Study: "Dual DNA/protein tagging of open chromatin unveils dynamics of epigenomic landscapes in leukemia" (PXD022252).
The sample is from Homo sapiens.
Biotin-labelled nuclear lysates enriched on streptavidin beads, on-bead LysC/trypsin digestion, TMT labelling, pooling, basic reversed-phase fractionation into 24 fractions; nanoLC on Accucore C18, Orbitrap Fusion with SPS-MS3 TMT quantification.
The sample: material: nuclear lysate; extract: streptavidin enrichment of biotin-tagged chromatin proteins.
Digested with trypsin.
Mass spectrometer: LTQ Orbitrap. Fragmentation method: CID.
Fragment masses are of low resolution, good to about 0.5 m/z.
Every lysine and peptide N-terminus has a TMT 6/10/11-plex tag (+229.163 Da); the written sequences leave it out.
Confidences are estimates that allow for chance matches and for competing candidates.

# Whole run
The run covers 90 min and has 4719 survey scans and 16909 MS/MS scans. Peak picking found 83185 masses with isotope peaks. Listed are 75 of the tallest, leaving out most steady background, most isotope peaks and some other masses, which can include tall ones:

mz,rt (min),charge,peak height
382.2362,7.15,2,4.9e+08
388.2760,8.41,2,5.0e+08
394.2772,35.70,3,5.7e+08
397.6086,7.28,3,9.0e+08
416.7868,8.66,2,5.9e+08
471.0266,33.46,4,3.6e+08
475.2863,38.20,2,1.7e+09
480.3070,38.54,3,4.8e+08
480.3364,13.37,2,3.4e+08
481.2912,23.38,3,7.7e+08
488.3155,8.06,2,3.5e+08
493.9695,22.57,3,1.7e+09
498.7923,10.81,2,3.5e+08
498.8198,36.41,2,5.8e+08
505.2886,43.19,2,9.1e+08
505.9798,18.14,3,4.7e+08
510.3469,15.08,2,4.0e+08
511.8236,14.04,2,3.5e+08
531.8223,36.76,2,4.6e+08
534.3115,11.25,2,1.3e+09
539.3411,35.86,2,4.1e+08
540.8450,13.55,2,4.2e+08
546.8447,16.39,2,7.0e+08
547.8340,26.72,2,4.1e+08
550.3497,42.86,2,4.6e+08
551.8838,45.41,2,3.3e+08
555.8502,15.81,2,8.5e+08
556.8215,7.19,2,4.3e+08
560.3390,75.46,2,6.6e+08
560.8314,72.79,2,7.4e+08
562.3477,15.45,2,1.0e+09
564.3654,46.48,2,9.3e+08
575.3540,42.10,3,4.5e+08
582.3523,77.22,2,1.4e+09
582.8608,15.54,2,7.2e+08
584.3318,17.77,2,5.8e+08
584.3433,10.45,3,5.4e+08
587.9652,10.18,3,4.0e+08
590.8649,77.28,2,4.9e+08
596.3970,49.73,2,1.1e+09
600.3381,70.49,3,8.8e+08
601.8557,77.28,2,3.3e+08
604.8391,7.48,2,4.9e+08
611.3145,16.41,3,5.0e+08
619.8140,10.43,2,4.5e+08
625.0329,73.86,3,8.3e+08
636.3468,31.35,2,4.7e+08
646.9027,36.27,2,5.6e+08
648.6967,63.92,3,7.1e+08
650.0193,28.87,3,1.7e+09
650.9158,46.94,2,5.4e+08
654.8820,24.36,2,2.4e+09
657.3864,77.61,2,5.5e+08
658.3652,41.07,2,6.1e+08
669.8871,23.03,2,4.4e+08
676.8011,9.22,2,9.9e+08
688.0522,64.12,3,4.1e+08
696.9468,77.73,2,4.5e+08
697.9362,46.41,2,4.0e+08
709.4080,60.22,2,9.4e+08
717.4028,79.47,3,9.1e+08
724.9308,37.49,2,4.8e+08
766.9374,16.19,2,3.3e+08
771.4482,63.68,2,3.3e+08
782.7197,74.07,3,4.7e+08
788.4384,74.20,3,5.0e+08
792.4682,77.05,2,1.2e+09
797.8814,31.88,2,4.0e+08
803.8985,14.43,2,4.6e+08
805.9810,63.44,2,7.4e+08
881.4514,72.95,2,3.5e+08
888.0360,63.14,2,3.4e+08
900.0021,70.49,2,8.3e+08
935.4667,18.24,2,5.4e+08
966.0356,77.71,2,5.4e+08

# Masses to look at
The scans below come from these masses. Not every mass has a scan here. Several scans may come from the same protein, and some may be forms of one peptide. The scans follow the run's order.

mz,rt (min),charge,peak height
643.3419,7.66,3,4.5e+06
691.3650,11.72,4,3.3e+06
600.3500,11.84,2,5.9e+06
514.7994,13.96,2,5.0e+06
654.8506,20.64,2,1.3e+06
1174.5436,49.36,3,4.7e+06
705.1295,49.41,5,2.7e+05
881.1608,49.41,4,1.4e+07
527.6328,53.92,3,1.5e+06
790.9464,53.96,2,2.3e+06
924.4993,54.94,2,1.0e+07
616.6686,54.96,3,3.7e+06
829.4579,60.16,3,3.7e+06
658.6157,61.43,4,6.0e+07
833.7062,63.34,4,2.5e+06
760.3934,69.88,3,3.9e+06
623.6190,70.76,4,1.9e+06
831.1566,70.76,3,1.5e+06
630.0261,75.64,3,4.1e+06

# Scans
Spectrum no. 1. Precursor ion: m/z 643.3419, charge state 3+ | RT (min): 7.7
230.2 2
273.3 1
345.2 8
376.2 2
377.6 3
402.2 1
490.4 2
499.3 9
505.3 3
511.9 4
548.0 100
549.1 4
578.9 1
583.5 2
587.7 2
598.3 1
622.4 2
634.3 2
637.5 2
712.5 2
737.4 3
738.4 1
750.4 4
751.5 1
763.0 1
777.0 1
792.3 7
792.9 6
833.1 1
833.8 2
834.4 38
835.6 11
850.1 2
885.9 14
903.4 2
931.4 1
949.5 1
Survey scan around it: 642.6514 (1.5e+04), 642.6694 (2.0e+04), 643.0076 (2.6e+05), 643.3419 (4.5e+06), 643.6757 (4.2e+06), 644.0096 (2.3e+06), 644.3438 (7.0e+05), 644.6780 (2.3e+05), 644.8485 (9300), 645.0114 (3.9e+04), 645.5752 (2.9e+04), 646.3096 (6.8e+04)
Suggested sequence: DGPVRPQN[Deamidated]AEEEK - near certain, 98%
Source protein: Zinc transporter SLC39A7 (SLC39A7, Q92504)
Peak annotations:
  345.2 b1
  376.2 y1
  377.6 b5^2+
  402.2 b2
  490.4 b7^2+
  499.3 b3
  505.3 y2
  548.0 b8^2+
  634.3 y3
  637.5 prec-H2O^3+
  712.5 b11^2+
  737.4 b5-NH3
  738.4 b5-NH3 isotope
  792.3 y12^2+
  834.4 y5
  835.6 y5 isotope

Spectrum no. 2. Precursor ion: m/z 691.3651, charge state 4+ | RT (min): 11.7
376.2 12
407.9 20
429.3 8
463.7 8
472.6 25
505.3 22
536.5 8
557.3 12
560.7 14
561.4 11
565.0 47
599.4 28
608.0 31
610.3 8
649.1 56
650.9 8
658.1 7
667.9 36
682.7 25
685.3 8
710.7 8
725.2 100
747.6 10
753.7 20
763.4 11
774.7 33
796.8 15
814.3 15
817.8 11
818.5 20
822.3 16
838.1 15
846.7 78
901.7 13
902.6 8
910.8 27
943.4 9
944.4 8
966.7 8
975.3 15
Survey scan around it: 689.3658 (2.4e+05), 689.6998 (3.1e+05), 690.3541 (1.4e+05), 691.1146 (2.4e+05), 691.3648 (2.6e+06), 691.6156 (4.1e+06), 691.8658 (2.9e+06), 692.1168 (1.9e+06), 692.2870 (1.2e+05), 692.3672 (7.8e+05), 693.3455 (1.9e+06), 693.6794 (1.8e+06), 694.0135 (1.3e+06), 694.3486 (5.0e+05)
Suggested sequence: AQQQEEQGSVNDVKEEEK - near certain, 99%
Source protein: Ribosomal biogenesis protein LAS1L (LAS1L, Q9Y4W2)
Peak annotations:
  376.2 y1
  429.3 b2
  505.3 y2
  557.3 b3
  565.0 y11^3+ or b8^2+
  599.4 b9-H2O^2+
  608.0 b9^2+
  610.3 y6^2+
  649.1 b10-H2O^2+
  658.1 b10^2+
  667.9 y7^2+
  685.3 b4
  725.2 y8^2+
  763.4 y4
  774.7 y9^2+
  814.3 b5
  817.8 y10^2+
  822.3 b13^2+
  846.7 y11^2+
  910.8 y12^2+
  943.4 b6
  975.3 y13^2+

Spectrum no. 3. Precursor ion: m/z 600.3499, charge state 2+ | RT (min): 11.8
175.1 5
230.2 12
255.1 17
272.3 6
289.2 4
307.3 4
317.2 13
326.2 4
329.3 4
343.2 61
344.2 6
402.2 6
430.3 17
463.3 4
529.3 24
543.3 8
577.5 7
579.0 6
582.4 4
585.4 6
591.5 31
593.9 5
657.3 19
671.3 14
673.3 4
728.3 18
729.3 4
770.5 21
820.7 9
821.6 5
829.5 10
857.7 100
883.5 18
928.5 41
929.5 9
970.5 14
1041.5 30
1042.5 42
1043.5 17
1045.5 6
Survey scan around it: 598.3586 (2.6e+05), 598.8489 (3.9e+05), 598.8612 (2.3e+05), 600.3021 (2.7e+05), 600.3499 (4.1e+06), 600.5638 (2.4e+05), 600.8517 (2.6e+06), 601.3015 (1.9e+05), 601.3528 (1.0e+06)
Suggested sequence: SLVQAEAPR - near certain, 99%
Source protein: Mitochondrial import inner membrane translocase subunit Tim29 (TIMM29, Q9BSF4)
Peak annotations:
  175.1 y1
  255.1 y2-NH3
  289.2 a1
  317.2 b1
  326.2 y3-NH3
  343.2 y3
  402.2 a2
  430.3 b2
  529.3 b3
  543.3 y5
  591.5 prec-H2O^2+
  657.3 b4
  671.3 y6
  728.3 b5
  729.3 b5 isotope
  770.5 y7
  829.5 a6
  883.5 y8
  928.5 b7
  929.5 b7 isotope

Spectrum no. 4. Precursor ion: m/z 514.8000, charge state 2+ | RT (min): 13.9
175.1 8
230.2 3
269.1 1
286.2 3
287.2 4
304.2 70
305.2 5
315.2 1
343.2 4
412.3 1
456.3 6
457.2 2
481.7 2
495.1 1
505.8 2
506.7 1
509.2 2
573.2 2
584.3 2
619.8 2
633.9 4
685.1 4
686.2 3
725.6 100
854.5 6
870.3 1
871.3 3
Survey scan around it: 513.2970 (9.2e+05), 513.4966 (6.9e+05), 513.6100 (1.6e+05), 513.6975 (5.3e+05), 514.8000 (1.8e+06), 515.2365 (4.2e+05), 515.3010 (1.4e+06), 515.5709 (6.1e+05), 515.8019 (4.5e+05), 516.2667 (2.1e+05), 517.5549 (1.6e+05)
Suggested sequence: LLGPDER - very likely, 90%
Source protein: Zinc finger protein Eos (IKZF4, Q9H2S9)
Peak annotations:
  175.1 y1
  286.2 y2-H2O
  304.2 y2
  315.2 a1
  343.2 b1
  456.3 b2
  505.8 prec-H2O^2+
  725.6 b5
  854.5 b6

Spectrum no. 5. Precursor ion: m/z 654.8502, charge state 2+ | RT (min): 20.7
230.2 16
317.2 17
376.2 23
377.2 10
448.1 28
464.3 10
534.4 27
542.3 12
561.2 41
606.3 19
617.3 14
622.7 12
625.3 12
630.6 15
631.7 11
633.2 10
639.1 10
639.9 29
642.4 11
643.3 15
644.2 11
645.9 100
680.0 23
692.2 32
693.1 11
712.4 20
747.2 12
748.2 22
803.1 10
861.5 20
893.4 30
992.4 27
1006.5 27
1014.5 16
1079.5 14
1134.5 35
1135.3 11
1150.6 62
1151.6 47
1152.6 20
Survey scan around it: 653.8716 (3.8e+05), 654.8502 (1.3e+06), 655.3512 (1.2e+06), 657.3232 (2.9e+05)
Suggested sequence: SMIMSNIQR - near certain, 99%
Source protein: FK506-binding protein 15 (FKBP15, Q5T1M5)
Peak annotations:
  317.2 b1
  448.1 b2
  561.2 b3
  617.3 y5
  645.9 prec-H2O^2+
  692.2 b4
  693.1 b4 isotope
  748.2 y6
  861.5 y7
  893.4 b6
  992.4 y8
  1006.5 b7
  1134.5 b8
  1135.3 b8 isotope

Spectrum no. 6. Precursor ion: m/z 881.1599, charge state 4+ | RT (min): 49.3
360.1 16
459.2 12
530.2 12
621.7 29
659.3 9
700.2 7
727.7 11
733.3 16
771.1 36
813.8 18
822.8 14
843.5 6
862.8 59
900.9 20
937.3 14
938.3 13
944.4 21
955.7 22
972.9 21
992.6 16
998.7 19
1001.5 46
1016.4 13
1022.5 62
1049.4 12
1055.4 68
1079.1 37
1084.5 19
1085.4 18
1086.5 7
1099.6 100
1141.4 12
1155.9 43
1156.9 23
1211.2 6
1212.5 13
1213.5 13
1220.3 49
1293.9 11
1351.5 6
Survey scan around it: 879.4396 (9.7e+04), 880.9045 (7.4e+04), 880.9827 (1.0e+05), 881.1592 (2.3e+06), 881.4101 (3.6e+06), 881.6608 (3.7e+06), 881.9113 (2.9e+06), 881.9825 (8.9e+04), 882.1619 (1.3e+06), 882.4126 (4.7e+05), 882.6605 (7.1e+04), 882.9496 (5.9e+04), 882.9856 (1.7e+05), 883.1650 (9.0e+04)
Suggested sequence: AEPEAGEEQAGDDRDSGGPVLQFDYEAVANR - near certain, 99%
Source protein: Ribosomal RNA processing protein 1 homolog A (RRP1, P56182)
Peak annotations:
  360.1 y3
  459.2 y4
  530.2 y5
  659.3 y6
  937.3 y8
  944.4 b16^2+
  972.9 b17^2+
  1049.4 b19^2+
  1055.4 y19^2+
  1084.5 y9
  1141.4 y21^2+
  1155.9 b21^2+
  1212.5 y10

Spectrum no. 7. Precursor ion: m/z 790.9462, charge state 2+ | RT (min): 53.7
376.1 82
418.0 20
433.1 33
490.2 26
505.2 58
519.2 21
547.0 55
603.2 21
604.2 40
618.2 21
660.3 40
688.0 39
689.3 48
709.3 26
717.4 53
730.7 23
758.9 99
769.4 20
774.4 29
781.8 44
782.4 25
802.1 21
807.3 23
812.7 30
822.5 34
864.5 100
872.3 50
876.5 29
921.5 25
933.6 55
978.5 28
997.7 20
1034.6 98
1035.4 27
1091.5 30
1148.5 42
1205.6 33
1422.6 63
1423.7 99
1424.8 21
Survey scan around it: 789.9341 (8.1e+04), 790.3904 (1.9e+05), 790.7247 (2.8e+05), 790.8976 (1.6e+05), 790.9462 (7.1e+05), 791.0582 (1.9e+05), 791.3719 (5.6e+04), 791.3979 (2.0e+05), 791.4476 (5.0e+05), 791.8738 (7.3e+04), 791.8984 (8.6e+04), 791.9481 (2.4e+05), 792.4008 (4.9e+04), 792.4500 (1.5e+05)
Suggested sequence: GMEGIGFGINK - near certain, 99%
Source protein: Heterogeneous nuclear ribonucleoprotein M (HNRNPM, P52272)
Peak annotations:
  376.1 y1
  418.0 b2
  490.2 y2
  519.2 a3
  603.2 y3
  604.2 b4
  660.3 y4
  717.4 b5
  774.4 b6
  781.8 prec-H2O^2+
  807.3 y5
  864.5 y6
  921.5 b7
  978.5 b8
  1034.6 y8
  1035.4 y8 isotope
  1091.5 b9
  1205.6 b10

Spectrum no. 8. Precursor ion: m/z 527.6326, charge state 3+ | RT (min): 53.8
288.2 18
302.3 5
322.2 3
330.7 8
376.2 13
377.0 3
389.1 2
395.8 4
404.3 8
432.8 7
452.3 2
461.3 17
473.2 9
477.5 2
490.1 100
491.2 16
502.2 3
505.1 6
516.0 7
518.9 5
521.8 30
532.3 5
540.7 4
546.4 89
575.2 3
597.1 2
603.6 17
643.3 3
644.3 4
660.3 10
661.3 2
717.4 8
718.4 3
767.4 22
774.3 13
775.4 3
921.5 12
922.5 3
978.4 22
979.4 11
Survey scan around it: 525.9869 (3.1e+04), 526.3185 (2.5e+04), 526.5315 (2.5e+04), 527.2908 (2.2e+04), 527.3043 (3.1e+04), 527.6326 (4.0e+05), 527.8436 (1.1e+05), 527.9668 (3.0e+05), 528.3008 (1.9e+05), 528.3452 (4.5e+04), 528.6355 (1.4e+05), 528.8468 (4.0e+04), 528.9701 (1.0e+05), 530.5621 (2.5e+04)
Same neutral mass as scan 7, in a different charge state and at about the same time. Recurring here: that scan's b5, b6, b7, b8, y1 and y4.
Suggested sequence: GMEGIGFGINK - near certain, 99%
Source protein: Heterogeneous nuclear ribonucleoprotein M (HNRNPM, P52272)
Peak annotations:
  302.3 y3^2+
  330.7 y4^2+
  376.2 y1
  377.0 y1 isotope
  404.3 y5^2+
  432.8 y6^2+
  452.3 b7-H2O^2+
  461.3 b7^2+
  473.2 y2-NH3
  490.1 y2 or b8^2+
  521.8 prec-H2O^3+
  546.4 b9^2+
  603.6 b10^2+ or y3
  643.3 y4-NH3
  660.3 y4
  661.3 y4 isotope
  717.4 b5
  718.4 b5 isotope
  774.3 b6
  775.4 b6 isotope
  921.5 b7
  922.5 b7 isotope
  978.4 b8
  979.4 b8 isotope

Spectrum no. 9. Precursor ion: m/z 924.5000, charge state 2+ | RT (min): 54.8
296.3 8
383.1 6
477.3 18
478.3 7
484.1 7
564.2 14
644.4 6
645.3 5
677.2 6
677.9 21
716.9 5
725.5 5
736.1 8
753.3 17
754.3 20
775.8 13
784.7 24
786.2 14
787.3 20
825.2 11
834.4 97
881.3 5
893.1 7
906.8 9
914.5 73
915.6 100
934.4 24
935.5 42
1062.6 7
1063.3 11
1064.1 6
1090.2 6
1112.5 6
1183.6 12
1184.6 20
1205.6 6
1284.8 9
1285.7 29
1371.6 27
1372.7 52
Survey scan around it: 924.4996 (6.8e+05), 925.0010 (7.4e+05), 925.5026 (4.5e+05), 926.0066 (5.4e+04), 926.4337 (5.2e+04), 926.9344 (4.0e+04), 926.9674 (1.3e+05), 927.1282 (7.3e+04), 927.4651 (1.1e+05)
Suggested sequence: IDSVAAQPTATSPVVY - very likely, 90%
Source protein: Nuclear pore complex protein Nup153 (NUP153, P49790)
Peak annotations:
  477.3 y4
  478.3 y4 isotope
  564.2 y5
  644.4 b4
  786.2 b6
  914.5 b7
  915.6 prec-H2O^2+
  934.4 y9
  1062.6 y10
  1112.5 b9
  1183.6 b10
  1284.8 b11
  1285.7 y13-H2O
  1371.6 b12

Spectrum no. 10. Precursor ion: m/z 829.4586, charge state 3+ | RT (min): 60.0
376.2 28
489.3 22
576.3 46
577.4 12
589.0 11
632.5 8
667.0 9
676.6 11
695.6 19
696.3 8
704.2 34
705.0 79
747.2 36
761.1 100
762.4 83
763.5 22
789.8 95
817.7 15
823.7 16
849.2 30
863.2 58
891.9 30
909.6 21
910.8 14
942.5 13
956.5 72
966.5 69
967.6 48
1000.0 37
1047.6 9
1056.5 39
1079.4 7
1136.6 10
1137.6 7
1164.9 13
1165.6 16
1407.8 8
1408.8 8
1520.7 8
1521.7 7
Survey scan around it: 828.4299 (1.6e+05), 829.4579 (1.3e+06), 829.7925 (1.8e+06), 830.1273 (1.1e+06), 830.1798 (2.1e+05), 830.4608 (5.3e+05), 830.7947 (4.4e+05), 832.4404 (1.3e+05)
Suggested sequence: TRPAISSFSSSGIGFGESLK - near certain, 99%
Source protein: Nuclear pore complex protein Nup153 (NUP153, P49790)
Peak annotations:
  376.2 y1
  489.3 y2
  576.3 y3
  577.4 y3 isotope
  589.0 b9^2+
  632.5 b10^2+
  667.0 b11-H2O^2+
  695.6 b12-H2O^2+
  696.3 b12-NH3^2+
  704.2 b12^2+
  761.1 b13^2+
  762.4 y5
  763.5 y5 isotope
  789.8 b14^2+
  823.7 prec-H2O^3+
  863.2 b15^2+
  891.9 b16^2+
  909.6 y6
  942.5 b7
  966.5 y7
  967.6 y7 isotope
  1000.0 b18^2+
  1056.5 b19^2+
  1079.4 y8
  1136.6 y9
  1137.6 y9 isotope
  1407.8 b12
  1408.8 b12 isotope
  1520.7 b13
  1521.7 b13 isotope

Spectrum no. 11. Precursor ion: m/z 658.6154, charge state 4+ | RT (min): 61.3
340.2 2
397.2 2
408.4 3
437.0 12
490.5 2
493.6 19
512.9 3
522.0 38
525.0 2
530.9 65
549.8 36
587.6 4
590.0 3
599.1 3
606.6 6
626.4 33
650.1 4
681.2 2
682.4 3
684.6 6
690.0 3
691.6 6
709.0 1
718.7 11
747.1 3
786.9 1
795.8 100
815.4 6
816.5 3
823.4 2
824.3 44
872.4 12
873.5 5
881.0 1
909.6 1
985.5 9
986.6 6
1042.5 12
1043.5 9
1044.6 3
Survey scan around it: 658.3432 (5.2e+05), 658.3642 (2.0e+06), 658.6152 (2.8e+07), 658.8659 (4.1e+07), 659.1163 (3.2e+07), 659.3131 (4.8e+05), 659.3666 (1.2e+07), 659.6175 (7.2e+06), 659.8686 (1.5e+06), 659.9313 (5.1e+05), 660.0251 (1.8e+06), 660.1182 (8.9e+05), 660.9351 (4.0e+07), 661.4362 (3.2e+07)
Suggested sequence: GLGGIGMGLGPGGQPIDANHLNK - very likely, 90%
Source protein: Heterogeneous nuclear ribonucleoprotein M (HNRNPM, P52272)
Peak annotations:
  437.0 b8^2+
  522.0 b10^2+
  530.9 y13^3+
  549.8 y14^3+
  682.4 b14-H2O^2+
  690.0 y10^2+
  718.7 y11^2+
  747.1 y12^2+
  795.8 y13^2+
  815.4 b7
  816.5 b7 isotope
  824.3 y14^2+
  872.4 b8
  873.5 b8 isotope
  985.5 b9
  986.6 b9 isotope
  1042.5 b10
  1043.5 b10 isotope

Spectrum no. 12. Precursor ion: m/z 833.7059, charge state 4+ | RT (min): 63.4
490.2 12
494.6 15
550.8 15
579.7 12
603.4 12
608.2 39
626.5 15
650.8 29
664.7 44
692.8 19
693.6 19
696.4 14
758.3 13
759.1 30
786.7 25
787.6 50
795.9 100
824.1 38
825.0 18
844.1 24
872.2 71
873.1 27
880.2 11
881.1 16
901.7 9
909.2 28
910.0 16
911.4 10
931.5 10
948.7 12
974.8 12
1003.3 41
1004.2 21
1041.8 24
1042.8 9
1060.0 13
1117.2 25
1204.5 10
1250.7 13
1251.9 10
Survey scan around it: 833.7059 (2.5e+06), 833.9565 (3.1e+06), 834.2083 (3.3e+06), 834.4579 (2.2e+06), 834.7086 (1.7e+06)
Suggested sequence: PQQLPHGLGGIGMGLGPGGQPIDANHLNK - near certain, 99%
Source protein: Heterogeneous nuclear ribonucleoprotein M (HNRNPM, P52272)
Peak annotations:
  490.2 y2
  494.6 b7^2+
  550.8 b8^2+
  603.4 y3
  608.2 b10^2+
  664.7 b11^2+
  692.8 b12^2+
  696.4 b4
  824.1 y14^2+
  872.2 b16^2+
  909.2 y16^2+
  974.8 y17^2+
  1003.3 y18^2+
  1041.8 b20^2+
  1060.0 y19^2+
  1204.5 b23^2+
  1250.7 y9
  1251.9 y9 isotope

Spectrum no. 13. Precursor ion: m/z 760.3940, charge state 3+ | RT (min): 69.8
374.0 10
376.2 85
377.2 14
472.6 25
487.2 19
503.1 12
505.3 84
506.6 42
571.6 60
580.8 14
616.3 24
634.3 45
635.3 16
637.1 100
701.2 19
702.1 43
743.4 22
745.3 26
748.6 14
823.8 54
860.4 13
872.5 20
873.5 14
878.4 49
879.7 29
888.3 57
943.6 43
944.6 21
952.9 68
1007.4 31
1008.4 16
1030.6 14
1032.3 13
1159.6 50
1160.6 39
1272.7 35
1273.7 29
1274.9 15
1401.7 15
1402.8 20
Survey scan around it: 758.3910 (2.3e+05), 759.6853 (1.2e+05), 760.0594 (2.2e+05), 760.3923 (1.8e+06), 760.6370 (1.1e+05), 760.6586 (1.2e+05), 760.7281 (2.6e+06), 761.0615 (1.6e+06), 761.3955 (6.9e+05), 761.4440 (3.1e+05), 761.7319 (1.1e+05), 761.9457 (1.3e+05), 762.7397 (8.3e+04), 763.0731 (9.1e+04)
Suggested sequence: LTWLEASEIEDEEEK - near certain, 99%
Source protein: Arf-GAP with Rho-GAP domain, ANK repeat and PH domain-containing protein 1 (ARAP1, Q96P48)
Peak annotations:
  376.2 y1
  377.2 y1 isotope
  487.2 y2-H2O
  505.3 y2
  571.6 b8-H2O^2+
  580.8 b8^2+
  616.3 y3-H2O or y8-H2O^2+
  634.3 y3
  635.3 y3 isotope
  637.1 b9^2+
  701.2 b10^2+
  743.4 b4
  745.3 y4-H2O
  823.8 b12^2+
  860.4 y5-H2O
  872.5 b5
  873.5 b5 isotope
  878.4 y5
  888.3 b13^2+
  943.6 b6 or b14-H2O^2+
  952.9 b14^2+
  1007.4 y6
  1008.4 y6 isotope
  1030.6 b7
  1159.6 b8
  1160.6 b8 isotope
  1272.7 b9
  1273.7 b9 isotope
  1401.7 b10

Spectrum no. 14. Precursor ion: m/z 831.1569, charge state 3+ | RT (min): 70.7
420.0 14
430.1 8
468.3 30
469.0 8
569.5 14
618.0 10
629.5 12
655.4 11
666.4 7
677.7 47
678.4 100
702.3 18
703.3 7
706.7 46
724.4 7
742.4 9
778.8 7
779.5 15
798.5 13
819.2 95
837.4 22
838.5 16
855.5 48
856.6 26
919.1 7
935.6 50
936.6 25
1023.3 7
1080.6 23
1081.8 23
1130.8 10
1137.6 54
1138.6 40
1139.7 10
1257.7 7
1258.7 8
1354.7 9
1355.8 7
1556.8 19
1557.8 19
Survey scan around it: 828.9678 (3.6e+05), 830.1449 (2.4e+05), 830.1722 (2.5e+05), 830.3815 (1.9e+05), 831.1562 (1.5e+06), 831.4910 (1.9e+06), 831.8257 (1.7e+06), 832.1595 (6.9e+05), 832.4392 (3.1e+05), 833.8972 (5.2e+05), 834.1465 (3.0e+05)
Suggested sequence: VAGVVSLPQGPPPQPPPTIVVGR - very likely, 90%
Source protein: Zinc finger protein Eos (IKZF4, Q9H2S9)
Peak annotations:
  420.0 y8^2+
  468.3 y9^2+
  569.5 b10^2+
  618.0 b11^2+
  629.5 y12^2+
  655.4 b5
  666.4 b12^2+
  677.7 y13^2+
  706.7 y14^2+
  742.4 b6
  778.8 b14^2+
  819.2 y16^2+
  837.4 b7-H2O
  838.5 y8
  855.5 b7
  856.6 b7 isotope
  919.1 y18^2+
  935.6 y9
  936.6 y9 isotope
  1080.6 b9
  1130.8 b21^2+
  1137.6 b10
  1138.6 b10 isotope
  1257.7 y12
  1354.7 y13
  1355.8 y13 isotope
  1556.8 b14
  1557.8 b14 isotope

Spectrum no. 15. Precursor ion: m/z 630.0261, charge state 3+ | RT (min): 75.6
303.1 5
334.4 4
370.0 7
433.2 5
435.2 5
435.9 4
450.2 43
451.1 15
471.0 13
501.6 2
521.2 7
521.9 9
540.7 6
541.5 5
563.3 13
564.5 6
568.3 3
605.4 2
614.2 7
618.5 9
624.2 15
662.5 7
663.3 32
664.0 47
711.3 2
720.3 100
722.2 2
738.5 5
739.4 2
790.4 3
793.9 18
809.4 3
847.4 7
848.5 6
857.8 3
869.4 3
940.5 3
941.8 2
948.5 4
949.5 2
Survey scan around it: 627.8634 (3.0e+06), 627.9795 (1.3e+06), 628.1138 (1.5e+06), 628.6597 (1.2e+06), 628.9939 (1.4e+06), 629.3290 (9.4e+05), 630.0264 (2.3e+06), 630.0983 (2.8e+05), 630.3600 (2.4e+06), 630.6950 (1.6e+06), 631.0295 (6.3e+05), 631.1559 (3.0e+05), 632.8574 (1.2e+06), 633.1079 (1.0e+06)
Suggested sequence: LPQVAMATGQVLFQR - near certain, 99%
Source protein: Cyclin-L2 (CCNL2, Q96S94)
Peak annotations:
  303.1 y2
  433.2 y3-NH3
  450.2 y3
  451.1 y3 isotope
  471.0 b7^2+
  563.3 y4
  564.5 y4 isotope
  568.3 b3
  624.2 prec-H2O^3+
  662.5 y5
  663.3 b11^2+
  720.3 b12^2+
  738.5 b5
  739.4 b5 isotope
  790.4 y6
  793.9 b13^2+
  847.4 y7
  869.4 b6
  940.5 b7
  948.5 y8
  949.5 y8 isotope

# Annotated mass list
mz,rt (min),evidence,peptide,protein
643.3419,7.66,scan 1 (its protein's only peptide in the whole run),DGPVRPQN[Deamidated]AEEEK,SLC39A7 (rests on one peptide)
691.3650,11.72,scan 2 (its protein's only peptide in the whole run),AQQQEEQGSVNDVKEEEK,LAS1L (rests on one peptide)
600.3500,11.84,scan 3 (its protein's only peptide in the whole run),SLVQAEAPR,TIMM29 (rests on one peptide)
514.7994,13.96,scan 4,LLGPDER,IKZF4
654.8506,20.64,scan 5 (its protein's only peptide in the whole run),SMIMSNIQR,FKBP15 (rests on one peptide)
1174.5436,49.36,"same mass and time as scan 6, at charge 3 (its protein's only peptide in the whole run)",AEPEAGEEQAGDDRDSGGPVLQFDYEAVANR,RRP1 (rests on one peptide)
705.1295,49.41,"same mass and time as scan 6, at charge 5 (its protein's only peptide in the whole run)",AEPEAGEEQAGDDRDSGGPVLQFDYEAVANR,RRP1 (rests on one peptide)
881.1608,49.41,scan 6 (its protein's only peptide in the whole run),AEPEAGEEQAGDDRDSGGPVLQFDYEAVANR,RRP1 (rests on one peptide)
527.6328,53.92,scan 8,GMEGIGFGINK,HNRNPM
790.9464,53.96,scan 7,GMEGIGFGINK,HNRNPM
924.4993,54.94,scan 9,IDSVAAQPTATSPVVY,NUP153
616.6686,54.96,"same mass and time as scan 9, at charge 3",IDSVAAQPTATSPVVY,NUP153
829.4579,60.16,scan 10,TRPAISSFSSSGIGFGESLK,NUP153
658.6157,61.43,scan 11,GLGGIGMGLGPGGQPIDANHLNK,HNRNPM
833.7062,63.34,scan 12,PQQLPHGLGGIGMGLGPGGQPIDANHLNK,HNRNPM
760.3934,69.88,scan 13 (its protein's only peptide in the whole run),LTWLEASEIEDEEEK,ARAP1 (rests on one peptide)
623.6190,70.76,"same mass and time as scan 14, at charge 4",VAGVVSLPQGPPPQPPPTIVVGR,IKZF4
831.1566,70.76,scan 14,VAGVVSLPQGPPPQPPPTIVVGR,IKZF4
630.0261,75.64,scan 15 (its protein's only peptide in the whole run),LPQVAMATGQVLFQR,CCNL2 (rests on one peptide)

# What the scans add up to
- Scans 4 and 14: 2 peptides of Zinc finger protein Eos (IKZF4, Q9H2S9). These scans cover residues 112-118 and 467-489 of its 585 residues.
- Scans 7, 8, 11 and 12: 3 peptides of Heterogeneous nuclear ribonucleoprotein M (HNRNPM, P52272). These scans cover residues 294-322 and 335-345 of its 730 residues.
- Scans 9 and 10: 2 peptides of Nuclear pore complex protein Nup153 (NUP153, P49790). These scans cover residues 622-657 of its 1475 residues.